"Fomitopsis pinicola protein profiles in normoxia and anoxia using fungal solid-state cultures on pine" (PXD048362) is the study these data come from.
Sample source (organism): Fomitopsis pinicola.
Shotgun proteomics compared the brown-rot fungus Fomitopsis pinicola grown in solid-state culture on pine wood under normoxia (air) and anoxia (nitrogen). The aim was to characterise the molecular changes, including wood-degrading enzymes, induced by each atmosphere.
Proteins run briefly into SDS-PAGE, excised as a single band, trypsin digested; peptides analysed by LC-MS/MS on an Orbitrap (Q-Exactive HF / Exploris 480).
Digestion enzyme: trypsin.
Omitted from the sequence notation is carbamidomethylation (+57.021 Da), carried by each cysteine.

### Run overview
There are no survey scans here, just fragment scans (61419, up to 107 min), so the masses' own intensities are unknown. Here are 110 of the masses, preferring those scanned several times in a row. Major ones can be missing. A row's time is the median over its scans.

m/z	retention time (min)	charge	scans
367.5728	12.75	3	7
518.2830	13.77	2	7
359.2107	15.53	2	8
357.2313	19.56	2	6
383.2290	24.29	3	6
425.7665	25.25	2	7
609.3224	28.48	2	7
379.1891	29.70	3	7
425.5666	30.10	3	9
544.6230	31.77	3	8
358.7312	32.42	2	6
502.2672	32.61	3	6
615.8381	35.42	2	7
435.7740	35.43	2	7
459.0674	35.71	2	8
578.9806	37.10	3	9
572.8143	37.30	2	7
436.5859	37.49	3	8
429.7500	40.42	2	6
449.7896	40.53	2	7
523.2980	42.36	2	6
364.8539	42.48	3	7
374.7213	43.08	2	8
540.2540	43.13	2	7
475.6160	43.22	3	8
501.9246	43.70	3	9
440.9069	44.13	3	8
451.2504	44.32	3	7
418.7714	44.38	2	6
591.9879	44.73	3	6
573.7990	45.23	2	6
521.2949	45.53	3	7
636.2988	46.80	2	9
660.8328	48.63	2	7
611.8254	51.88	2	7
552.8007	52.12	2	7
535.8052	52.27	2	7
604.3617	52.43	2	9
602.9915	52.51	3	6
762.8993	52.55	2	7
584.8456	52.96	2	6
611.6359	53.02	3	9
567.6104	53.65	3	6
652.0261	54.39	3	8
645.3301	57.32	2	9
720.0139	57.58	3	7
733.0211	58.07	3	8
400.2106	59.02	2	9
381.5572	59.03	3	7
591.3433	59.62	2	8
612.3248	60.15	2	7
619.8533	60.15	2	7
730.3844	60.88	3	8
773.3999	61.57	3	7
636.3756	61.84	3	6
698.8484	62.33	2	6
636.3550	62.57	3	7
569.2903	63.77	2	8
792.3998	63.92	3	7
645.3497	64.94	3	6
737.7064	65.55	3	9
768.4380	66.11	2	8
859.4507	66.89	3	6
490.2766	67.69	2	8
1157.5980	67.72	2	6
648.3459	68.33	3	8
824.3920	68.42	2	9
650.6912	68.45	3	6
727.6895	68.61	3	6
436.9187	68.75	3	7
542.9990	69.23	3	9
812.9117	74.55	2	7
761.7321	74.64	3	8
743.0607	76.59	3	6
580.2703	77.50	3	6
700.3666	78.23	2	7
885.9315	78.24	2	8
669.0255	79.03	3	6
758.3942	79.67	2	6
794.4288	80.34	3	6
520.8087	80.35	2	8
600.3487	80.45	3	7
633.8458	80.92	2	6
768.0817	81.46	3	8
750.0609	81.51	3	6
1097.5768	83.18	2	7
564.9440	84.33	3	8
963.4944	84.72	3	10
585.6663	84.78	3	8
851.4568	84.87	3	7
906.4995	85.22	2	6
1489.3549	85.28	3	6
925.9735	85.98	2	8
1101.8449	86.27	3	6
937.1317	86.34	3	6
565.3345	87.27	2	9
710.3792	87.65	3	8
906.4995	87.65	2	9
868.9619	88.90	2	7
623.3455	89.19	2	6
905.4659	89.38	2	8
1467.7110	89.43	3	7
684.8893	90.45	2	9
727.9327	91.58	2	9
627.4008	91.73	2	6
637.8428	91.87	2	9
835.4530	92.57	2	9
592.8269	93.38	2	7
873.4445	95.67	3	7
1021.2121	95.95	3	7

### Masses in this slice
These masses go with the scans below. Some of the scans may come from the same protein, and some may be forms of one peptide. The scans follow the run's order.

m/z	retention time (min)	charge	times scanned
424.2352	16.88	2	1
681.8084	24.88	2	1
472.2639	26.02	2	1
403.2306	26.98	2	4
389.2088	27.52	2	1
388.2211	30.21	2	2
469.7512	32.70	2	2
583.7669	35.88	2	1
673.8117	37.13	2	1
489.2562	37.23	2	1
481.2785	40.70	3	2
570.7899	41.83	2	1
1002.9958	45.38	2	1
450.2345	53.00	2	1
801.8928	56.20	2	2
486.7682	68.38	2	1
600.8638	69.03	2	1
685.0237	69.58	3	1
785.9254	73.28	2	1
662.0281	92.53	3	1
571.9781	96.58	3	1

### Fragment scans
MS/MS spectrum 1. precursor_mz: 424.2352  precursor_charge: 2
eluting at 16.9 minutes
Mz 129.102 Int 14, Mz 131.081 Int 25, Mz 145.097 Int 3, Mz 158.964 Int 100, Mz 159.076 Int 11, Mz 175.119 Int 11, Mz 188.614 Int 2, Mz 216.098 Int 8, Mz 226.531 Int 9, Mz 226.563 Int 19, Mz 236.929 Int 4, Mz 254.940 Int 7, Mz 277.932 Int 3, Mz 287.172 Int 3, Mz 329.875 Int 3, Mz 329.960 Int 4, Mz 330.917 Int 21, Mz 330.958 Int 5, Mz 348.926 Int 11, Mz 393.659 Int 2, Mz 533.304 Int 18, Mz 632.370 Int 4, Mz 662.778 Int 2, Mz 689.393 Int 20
Peptide: SAGVSTGIR (almost certain, 99%)
Assignments: [(131.081, "a2"), (689.393, "y7"), (533.304, "y5"), (175.119, "y1"), (159.076, "b2"), (216.098, "b3"), (632.370, "y6")]

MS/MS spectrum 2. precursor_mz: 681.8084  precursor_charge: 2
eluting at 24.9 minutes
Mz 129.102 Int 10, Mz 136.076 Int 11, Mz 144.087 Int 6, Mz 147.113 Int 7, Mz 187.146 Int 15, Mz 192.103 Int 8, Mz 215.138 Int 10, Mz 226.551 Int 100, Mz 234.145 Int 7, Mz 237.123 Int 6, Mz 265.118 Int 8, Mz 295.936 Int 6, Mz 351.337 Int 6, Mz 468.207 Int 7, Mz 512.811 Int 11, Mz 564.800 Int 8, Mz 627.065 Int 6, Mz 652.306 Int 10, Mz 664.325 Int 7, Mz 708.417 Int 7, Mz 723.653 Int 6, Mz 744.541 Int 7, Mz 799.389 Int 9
Peptide: YTANNFSATM(+15.99)AR (highly likely, 90%)
Assignments: [(136.076, "immonium Y"), (652.306, "y6"), (799.389, "y7"), (265.118, "b2"), (237.123, "a2")]

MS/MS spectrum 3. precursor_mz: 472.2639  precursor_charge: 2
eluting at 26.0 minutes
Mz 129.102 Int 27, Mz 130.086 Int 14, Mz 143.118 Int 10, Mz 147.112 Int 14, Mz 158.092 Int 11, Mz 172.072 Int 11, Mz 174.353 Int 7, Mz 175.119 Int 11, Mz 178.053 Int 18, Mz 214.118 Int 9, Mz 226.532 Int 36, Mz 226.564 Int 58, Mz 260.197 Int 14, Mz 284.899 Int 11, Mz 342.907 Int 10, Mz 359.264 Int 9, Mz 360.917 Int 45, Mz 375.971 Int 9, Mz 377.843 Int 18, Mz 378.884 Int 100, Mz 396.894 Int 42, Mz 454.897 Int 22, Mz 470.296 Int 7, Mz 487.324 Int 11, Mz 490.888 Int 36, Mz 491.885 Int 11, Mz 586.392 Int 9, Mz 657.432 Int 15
Peptide: GGGDAVQVLK (almost certain, 99%)
Assignments: [(129.102, "y1-H2O"), (657.432, "y6"), (147.112, "y1"), (130.086, "y1-NH3"), (260.197, "y2"), (172.072, "b3"), (487.324, "y4"), (586.392, "y5"), (359.264, "y3"), (470.296, "y4-NH3")]

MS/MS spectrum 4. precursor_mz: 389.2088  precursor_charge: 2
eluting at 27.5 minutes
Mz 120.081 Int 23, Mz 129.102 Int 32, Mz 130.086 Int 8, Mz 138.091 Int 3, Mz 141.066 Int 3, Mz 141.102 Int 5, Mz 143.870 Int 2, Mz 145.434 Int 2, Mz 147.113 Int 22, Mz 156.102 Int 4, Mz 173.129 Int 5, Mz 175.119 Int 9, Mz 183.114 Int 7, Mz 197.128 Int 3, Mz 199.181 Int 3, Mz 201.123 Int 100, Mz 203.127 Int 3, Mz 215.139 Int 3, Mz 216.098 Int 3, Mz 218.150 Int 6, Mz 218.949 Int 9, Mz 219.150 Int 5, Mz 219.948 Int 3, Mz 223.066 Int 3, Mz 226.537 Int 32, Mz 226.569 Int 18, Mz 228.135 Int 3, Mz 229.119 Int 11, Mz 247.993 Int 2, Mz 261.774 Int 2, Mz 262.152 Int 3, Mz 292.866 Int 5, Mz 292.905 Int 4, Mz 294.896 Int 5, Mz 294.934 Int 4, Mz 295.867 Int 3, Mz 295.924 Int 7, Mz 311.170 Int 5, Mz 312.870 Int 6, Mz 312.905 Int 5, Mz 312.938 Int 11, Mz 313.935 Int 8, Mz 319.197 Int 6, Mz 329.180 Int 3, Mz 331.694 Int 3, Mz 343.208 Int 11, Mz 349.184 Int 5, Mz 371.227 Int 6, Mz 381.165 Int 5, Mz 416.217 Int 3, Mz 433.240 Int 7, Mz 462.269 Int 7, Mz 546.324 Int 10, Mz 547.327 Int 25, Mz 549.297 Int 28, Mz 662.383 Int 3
Peptide: DLSLSSR (almost certain, 98%)
Assignments: [(201.123, "a2"), (549.297, "y5"), (229.119, "b2"), (175.119, "y1"), (462.269, "y4"), (349.184, "y3"), (662.383, "y6"), (331.694, "y6++"), (262.152, "y2")]

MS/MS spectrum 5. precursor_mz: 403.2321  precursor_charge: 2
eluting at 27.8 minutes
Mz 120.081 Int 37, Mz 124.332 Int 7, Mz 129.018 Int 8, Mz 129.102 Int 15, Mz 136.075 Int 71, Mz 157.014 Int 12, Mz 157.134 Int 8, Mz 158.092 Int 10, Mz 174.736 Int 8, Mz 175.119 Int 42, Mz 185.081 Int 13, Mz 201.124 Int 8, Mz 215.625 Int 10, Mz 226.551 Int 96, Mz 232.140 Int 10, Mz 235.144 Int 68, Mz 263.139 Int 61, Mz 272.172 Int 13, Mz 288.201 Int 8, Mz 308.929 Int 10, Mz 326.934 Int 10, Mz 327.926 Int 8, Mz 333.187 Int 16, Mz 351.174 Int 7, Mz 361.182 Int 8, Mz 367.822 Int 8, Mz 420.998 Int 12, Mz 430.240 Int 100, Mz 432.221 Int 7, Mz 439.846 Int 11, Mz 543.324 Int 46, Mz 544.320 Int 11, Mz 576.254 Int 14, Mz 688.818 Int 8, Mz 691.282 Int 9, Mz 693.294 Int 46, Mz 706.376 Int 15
Peptide: VYIPTGR (almost certain, 99%)
Assignments: [(430.240, "y4"), (136.075, "immonium Y"), (235.144, "a2"), (263.139, "b2"), (543.324, "y5"), (175.119, "y1"), (333.187, "y3"), (215.625, "y4++"), (158.092, "y1-NH3"), (232.140, "y2")]

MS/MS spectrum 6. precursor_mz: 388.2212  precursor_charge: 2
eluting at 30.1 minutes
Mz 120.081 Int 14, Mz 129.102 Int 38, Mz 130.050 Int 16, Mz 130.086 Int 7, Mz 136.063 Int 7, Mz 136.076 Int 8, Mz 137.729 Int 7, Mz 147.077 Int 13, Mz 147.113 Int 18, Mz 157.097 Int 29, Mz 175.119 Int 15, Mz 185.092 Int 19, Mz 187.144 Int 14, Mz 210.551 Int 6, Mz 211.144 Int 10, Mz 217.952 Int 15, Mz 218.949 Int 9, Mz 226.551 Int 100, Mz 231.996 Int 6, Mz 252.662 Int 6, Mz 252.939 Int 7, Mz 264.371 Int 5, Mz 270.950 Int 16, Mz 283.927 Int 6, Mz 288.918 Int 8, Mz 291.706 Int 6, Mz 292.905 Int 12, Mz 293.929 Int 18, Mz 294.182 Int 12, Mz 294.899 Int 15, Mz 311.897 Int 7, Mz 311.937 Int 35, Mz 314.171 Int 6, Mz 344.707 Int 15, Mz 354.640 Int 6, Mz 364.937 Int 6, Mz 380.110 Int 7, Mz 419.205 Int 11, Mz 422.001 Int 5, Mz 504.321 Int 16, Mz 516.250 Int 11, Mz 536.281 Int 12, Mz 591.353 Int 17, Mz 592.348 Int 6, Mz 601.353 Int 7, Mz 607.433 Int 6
Peptide: SPSPLFK (highly likely, 95%)
Assignments: [(129.102, "y1-H2O"), (157.097, "a2"), (185.092, "b2"), (147.113, "y1"), (591.353, "y5"), (504.321, "y4"), (344.707, "y6++"), (120.081, "immonium F"), (294.182, "y2"), (130.086, "y1-NH3"), (252.662, "y4++")]

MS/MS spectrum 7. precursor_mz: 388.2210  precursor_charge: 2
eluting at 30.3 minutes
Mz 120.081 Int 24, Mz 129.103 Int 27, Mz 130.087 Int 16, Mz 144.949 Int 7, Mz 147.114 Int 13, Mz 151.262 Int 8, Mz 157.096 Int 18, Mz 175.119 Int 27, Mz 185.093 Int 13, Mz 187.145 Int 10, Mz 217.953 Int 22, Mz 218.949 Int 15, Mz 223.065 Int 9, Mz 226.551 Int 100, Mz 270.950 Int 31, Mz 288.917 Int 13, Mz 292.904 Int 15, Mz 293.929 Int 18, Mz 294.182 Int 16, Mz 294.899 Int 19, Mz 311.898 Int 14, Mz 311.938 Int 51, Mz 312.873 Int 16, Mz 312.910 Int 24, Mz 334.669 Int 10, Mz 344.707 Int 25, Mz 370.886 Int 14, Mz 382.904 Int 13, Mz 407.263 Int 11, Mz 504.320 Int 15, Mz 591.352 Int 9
Same precursor as scan 6 and at about the same time. Shared peaks include that scan's b2, y1, y2, y4, y5 and y6++.
Peptide: SPSPLFK (almost certain, 99%)
Assignments: [(129.103, "y1-H2O"), (344.707, "y6++"), (120.081, "immonium F"), (157.096, "a2"), (294.182, "y2"), (130.087, "y1-NH3"), (504.320, "y4"), (147.114, "y1"), (185.093, "b2"), (407.263, "y3"), (591.352, "y5")]

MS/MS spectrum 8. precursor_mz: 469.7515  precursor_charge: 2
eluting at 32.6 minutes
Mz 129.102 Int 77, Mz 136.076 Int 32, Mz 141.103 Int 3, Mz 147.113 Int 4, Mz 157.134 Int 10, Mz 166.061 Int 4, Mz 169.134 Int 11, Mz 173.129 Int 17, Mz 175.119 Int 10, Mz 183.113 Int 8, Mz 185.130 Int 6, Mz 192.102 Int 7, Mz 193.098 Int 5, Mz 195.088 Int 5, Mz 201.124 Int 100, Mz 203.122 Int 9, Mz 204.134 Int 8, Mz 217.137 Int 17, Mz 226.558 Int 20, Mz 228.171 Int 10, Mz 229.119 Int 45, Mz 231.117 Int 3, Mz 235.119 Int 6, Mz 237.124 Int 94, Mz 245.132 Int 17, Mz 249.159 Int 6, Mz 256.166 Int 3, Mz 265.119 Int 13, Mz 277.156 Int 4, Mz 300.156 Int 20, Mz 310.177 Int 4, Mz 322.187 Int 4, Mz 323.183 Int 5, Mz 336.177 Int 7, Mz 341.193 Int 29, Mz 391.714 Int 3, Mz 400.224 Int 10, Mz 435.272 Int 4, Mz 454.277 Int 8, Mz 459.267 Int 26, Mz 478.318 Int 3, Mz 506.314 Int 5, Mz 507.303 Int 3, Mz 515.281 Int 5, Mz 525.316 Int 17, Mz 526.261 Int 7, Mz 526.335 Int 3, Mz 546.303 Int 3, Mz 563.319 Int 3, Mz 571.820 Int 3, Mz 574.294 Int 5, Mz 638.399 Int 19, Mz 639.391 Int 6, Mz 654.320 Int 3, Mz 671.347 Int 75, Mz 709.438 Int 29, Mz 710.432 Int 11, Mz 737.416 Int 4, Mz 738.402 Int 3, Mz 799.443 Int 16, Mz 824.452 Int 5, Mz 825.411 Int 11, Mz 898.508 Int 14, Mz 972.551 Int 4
Peptide: LDALYSTR (highly likely, 95%)
Assignments: [(201.124, "a2"), (229.119, "b2"), (136.076, "immonium Y"), (300.156, "b3"), (825.411, "y7"), (175.119, "y1"), (526.261, "y4")]
Looks chimeric with: DLALAIHGK (2+), giving y1 147.113, y2 204.134, y3 341.193, y4 454.277, y5 525.316, y6 638.399, y7 709.438

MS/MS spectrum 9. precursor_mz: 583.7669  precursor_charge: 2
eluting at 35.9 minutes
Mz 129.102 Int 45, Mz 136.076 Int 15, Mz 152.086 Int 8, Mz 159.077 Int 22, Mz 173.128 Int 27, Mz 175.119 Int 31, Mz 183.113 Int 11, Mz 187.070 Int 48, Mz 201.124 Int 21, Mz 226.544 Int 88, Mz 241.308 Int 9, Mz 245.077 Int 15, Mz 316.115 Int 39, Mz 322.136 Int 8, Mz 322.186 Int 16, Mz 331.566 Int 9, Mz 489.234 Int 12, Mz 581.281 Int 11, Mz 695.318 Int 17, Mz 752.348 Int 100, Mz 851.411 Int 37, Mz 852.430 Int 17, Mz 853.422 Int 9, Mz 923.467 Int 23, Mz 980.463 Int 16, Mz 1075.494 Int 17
Peptide: ADEVGNCVFR (almost certain, 99%)
Assignments: [(752.348, "y6"), (187.070, "b2"), (316.115, "b3"), (851.411, "y7"), (175.119, "y1"), (159.077, "a2"), (695.318, "y5"), (980.463, "y8"), (322.186, "y2"), (245.077, "internal-DE"), (581.281, "y4")]

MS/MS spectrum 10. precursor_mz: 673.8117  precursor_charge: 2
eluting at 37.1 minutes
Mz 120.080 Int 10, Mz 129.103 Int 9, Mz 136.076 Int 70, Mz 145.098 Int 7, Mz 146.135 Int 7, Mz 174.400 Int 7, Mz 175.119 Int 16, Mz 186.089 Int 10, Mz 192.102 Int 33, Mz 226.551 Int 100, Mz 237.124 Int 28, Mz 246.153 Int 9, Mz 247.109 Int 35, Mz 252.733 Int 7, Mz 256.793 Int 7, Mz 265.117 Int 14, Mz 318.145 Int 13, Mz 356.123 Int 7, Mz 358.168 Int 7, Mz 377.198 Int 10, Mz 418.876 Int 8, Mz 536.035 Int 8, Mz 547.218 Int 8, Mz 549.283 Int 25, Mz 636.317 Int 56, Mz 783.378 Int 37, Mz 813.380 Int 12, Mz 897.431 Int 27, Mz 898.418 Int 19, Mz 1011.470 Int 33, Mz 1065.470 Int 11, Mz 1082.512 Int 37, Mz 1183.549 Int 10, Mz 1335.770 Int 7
Relative to scan 2, this peptide measures about 15.99 Da lighter. The peaks in common include scan 2's b2. Shifted by that mass: scan 2's y6 to 636.317, y7 to 783.378.
Peptide: YTANNFSATMAR (almost certain, 99%)
Assignments: [(136.076, "immonium Y"), (636.317, "y6"), (1082.512, "y10"), (783.378, "y7"), (247.109, "b2-H2O"), (1011.470, "y9"), (237.124, "a2"), (897.431, "y8"), (549.283, "y5"), (175.119, "y1"), (265.117, "b2"), (318.145, "b3-H2O"), (1065.470, "y10-NH3"), (1183.549, "y11"), (186.089, "internal-AN"), (120.080, "immonium F"), (377.198, "y3"), (246.153, "y2"), (547.218, "b5-NH3")]

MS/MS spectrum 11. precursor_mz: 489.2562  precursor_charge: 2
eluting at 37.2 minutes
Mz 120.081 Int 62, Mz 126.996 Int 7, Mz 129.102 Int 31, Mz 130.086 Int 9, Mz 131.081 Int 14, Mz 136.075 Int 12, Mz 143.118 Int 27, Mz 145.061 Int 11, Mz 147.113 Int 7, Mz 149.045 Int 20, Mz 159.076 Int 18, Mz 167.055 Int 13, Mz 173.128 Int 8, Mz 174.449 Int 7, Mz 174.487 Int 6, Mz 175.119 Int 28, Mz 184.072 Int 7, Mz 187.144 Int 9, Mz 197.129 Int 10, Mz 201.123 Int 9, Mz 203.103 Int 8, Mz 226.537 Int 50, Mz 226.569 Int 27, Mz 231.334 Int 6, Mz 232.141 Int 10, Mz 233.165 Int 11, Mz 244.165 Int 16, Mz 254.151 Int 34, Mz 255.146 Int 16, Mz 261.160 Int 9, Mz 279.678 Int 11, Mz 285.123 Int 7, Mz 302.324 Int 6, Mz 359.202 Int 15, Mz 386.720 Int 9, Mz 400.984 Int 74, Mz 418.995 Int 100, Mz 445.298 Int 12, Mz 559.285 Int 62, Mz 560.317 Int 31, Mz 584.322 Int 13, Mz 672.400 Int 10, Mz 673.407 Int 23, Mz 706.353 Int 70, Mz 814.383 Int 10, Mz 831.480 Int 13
Peptide: ASLFAESPR (almost certain, 99%)
Assignments: [(706.353, "b7"), (120.081, "immonium F"), (559.285, "y5"), (254.151, "b3-H2O"), (175.119, "y1"), (159.076, "b2"), (244.165, "a3"), (255.146, "y2-NH3"), (359.202, "y3"), (131.081, "a2")]

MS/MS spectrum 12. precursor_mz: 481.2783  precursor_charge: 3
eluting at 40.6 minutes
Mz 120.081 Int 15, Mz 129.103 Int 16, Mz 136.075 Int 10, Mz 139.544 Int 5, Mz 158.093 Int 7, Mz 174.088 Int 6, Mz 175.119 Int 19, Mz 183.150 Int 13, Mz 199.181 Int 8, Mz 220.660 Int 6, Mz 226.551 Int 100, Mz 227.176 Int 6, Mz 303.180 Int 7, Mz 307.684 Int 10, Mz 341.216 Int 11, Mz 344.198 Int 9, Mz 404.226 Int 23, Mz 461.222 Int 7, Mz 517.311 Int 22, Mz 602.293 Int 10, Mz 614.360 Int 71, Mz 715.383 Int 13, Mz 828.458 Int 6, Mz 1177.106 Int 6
Peptide: ILKECALPLTGAR (almost certain, 99%)
Assignments: [(614.360, "y6"), (404.226, "y4"), (517.311, "y5"), (175.119, "y1"), (715.383, "b6"), (307.684, "y6++"), (199.181, "a2"), (158.093, "y1-NH3"), (303.180, "y3"), (227.176, "b2"), (828.458, "b7")]

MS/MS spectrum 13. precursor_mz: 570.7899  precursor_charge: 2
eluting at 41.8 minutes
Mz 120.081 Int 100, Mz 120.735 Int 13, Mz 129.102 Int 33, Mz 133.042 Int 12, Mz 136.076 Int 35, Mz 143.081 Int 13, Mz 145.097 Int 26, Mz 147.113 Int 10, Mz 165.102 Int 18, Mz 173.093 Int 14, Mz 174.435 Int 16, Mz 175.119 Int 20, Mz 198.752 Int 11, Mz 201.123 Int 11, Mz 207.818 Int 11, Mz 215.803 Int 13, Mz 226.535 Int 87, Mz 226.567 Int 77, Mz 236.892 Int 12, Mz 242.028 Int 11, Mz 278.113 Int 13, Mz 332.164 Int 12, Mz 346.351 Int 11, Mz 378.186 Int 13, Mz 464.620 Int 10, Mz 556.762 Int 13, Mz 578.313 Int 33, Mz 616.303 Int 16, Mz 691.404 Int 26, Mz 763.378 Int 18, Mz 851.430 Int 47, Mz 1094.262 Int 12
Peptide: AAFCLSSSVAK (highly likely, 95%)
Assignments: [(120.081, "immonium F"), (851.430, "y8"), (578.313, "y6"), (129.102, "y1-H2O"), (691.404, "y7"), (143.081, "b2"), (133.042, "immonium C(cam)"), (201.123, "y2-NH3"), (147.113, "y1")]

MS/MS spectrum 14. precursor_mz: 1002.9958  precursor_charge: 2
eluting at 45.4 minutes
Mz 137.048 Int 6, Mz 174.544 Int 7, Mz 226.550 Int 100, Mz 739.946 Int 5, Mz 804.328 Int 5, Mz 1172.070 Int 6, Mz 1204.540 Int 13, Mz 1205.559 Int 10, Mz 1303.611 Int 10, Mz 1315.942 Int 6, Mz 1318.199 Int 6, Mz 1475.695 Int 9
Peptide: EVTSLTAVSNNAGSGENGLGK (about even, 60%); alternatively none of these (about even, 40%)
Assignments: [(1204.540, "y13"), (1303.611, "y14"), (1475.695, "y16")]

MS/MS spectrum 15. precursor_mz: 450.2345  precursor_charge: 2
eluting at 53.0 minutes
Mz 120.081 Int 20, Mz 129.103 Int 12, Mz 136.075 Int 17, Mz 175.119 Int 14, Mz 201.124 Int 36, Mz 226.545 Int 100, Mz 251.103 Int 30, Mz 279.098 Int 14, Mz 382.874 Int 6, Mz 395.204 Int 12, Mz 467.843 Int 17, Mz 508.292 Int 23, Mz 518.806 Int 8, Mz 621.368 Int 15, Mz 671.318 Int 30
Peptide: DYLLYGR (almost certain, 99%)
Assignments: [(251.103, "a2"), (508.292, "y4"), (136.075, "immonium Y"), (621.368, "y5"), (279.098, "b2"), (175.119, "y1"), (395.204, "y3")]

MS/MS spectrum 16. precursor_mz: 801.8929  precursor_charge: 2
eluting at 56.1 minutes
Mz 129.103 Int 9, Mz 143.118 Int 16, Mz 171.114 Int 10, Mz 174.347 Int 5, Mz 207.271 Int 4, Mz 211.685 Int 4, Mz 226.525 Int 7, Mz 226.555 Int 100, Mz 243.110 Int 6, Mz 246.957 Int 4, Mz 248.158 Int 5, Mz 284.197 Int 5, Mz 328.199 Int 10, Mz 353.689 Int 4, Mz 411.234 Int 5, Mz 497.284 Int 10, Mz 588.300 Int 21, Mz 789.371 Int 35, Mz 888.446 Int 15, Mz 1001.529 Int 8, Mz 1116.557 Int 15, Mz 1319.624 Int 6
Peptide: GIGGAMDLVSNPDQTK (highly likely, 90%)
Assignments: [(789.371, "y7"), (588.300, "y5"), (143.118, "a2"), (888.446, "y8"), (1116.557, "y10"), (171.114, "b2"), (129.103, "y1-H2O"), (1001.529, "y9"), (248.158, "y2")]

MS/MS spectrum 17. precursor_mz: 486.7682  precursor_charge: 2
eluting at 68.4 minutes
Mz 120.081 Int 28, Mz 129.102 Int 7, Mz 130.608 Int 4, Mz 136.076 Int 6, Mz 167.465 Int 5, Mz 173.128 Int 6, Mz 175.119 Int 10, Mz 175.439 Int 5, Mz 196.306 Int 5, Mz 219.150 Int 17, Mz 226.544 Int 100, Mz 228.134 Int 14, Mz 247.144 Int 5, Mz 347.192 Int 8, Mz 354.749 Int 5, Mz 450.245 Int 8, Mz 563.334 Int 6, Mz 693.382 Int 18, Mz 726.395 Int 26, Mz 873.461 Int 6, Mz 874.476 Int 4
Peptide: VFYLFQR (highly likely, 95%)
Assignments: [(120.081, "immonium F"), (726.395, "y5"), (219.150, "a2"), (175.119, "y1"), (450.245, "y3"), (873.461, "y6"), (136.076, "immonium Y"), (563.334, "y4"), (247.144, "b2")]

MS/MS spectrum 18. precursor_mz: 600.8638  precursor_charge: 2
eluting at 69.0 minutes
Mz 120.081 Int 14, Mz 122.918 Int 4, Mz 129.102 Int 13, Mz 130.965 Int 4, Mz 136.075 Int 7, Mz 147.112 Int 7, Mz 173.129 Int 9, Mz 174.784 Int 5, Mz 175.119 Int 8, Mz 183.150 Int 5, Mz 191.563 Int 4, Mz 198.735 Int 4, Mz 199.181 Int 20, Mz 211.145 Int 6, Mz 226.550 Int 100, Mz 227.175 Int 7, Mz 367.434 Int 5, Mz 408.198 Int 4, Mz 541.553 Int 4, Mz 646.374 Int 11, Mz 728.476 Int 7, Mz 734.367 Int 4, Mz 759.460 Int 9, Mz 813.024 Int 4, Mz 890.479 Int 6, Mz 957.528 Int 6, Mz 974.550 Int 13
Peptide: LLNTLGLELSK (highly likely, 90%)
Assignments: [(199.181, "a2"), (129.102, "y1-H2O"), (974.550, "y9"), (646.374, "y6"), (759.460, "y7"), (147.112, "y1"), (227.175, "b2"), (957.528, "y9-NH3")]

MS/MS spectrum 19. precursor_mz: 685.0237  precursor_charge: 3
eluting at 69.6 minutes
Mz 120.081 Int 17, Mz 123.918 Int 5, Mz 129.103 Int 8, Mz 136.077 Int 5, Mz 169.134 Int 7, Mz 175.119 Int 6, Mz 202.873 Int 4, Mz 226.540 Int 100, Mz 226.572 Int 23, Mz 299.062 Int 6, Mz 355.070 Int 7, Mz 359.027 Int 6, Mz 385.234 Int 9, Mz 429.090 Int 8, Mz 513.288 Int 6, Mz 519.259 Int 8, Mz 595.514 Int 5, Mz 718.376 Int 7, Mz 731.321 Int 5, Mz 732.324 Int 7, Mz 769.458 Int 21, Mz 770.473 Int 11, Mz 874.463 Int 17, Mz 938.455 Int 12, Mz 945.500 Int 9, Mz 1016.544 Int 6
Peptide: HAGELTLSEVAAGVTVDEVR (highly likely, 90%)
Assignments: [(874.463, "y8"), (938.455, "b9"), (945.500, "y9"), (519.259, "b10++"), (718.376, "y6"), (175.119, "y1"), (1016.544, "y10")]

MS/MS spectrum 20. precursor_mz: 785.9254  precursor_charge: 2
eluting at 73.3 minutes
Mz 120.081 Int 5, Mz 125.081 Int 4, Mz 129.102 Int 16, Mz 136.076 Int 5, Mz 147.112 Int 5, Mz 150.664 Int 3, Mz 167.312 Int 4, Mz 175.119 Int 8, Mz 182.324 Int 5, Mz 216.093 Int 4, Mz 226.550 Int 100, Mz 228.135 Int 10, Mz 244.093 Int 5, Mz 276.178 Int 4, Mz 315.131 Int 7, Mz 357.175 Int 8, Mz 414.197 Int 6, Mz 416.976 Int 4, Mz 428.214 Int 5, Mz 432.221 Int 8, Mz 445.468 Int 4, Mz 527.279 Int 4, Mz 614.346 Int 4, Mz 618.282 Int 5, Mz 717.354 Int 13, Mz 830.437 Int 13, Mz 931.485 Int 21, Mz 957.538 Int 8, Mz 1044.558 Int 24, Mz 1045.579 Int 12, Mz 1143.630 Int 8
Peptide: INEAVLTIVADGAER (almost certain, 99%)
Assignments: [(1044.558, "y10"), (931.485, "y9"), (830.437, "y8"), (717.354, "y7"), (228.135, "b2"), (1143.630, "y11"), (357.175, "b3"), (432.221, "y4"), (175.119, "y1"), (315.131, "internal-NEA"), (414.197, "internal-NEAV"), (618.282, "y6"), (244.093, "internal-ADG"), (428.214, "b4"), (527.279, "b5")]

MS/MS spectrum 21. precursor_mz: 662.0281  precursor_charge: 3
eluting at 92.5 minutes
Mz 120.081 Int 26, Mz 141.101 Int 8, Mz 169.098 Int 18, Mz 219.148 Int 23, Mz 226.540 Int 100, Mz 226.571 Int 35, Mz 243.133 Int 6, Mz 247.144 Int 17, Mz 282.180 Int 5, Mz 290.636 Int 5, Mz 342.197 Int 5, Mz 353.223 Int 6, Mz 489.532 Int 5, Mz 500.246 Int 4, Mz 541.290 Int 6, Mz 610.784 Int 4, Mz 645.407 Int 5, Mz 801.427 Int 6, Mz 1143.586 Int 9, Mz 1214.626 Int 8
Peptide: FVLEPAIAGDVAFIHAWK (highly likely, 90%)
Assignments: [(120.081, "immonium F"), (219.148, "a2"), (247.144, "b2"), (1143.586, "y10"), (1214.626, "y11"), (541.290, "y4"), (801.427, "y6"), (282.180, "internal-PAI")]

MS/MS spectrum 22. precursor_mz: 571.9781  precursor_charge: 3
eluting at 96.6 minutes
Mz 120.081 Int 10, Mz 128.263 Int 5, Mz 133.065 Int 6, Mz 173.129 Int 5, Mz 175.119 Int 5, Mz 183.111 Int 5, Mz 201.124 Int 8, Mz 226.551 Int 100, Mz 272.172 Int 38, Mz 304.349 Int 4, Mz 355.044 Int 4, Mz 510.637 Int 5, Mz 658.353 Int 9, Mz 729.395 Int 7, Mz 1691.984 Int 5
Peptide: LSPTLQTMIAAISDPR (highly likely, 90%)
Assignments: [(272.172, "y2"), (658.353, "y6"), (201.124, "b2"), (729.395, "y7"), (175.119, "y1"), (173.129, "a2"), (183.111, "b2-H2O")]

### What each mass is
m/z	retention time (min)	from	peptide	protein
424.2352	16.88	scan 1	SAGVSTGIR	MDM10
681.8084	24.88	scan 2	YTANNFSATM(+15.99)AR	Succinyl-CoA:3-ketoacid-coenzyme A transferase (S8ELX1)
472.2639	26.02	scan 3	GGGDAVQVLK	Exportin-T (S8DLX2)
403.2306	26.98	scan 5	VYIPTGR	MDM10
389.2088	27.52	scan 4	DLSLSSR	MDM10
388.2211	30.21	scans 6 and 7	SPSPLFK	MDM10
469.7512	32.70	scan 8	LDALYSTR	MDM10
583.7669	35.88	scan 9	ADEVGNCVFR	Succinyl-CoA:3-ketoacid-coenzyme A transferase (S8ELX1)
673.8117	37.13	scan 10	YTANNFSATMAR	Succinyl-CoA:3-ketoacid-coenzyme A transferase (S8ELX1)
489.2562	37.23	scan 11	ASLFAESPR	MDM10
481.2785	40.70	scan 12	ILKECALPLTGAR	Succinyl-CoA:3-ketoacid-coenzyme A transferase (S8ELX1)
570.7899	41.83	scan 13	AAFCLSSSVAK	Exportin-T (S8DLX2)
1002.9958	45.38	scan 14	EVTSLTAVSNNAGSGENGLGK (uncertain)	Succinyl-CoA:3-ketoacid-coenzyme A transferase (S8ELX1), if the peptide is right
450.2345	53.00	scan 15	DYLLYGR	MDM10
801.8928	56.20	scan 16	GIGGAMDLVSNPDQTK	Succinyl-CoA:3-ketoacid-coenzyme A transferase (S8ELX1)
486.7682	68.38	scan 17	VFYLFQR	Exportin-T (S8DLX2)
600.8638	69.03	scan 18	LLNTLGLELSK	Exportin-T (S8DLX2)
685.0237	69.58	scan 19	HAGELTLSEVAAGVTVDEVR	Succinyl-CoA:3-ketoacid-coenzyme A transferase (S8ELX1)
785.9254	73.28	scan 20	INEAVLTIVADGAER	Exportin-T (S8DLX2)
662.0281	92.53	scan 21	FVLEPAIAGDVAFIHAWK	Succinyl-CoA:3-ketoacid-coenzyme A transferase (S8ELX1)
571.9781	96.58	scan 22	LSPTLQTMIAAISDPR	MDM10

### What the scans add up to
- Scans 1, 4, 5, 6, 7, 8, 11, 15 and 22: 8 peptides of Mitochondrial distribution and morphology protein 10 (MDM10, S8FWX5, Fomitopsis schrenkii). These scans cover residues 50-56, 123-169, 264-272 and 328-334 of its 447 residues.
- Scans 2, 9, 10, 12, 16, 19 and 21: 6 peptides of Succinyl-CoA:3-ketoacid-coenzyme A transferase (FOMPIDRAFT_158855, S8ELX1, Fomitopsis schrenkii). These scans cover residues 217-256, 446-461, 477-489 and 506-525 of its 541 residues. Scan 14 may belong here too.
- Scans 3, 13, 17, 18 and 20: 5 peptides of Exportin-T (FOMPIDRAFT_1020008, S8DLX2, Fomitopsis schrenkii). These scans cover residues 210-224, 354-364, 537-547, 629-635 and 734-743 of its 1068 residues.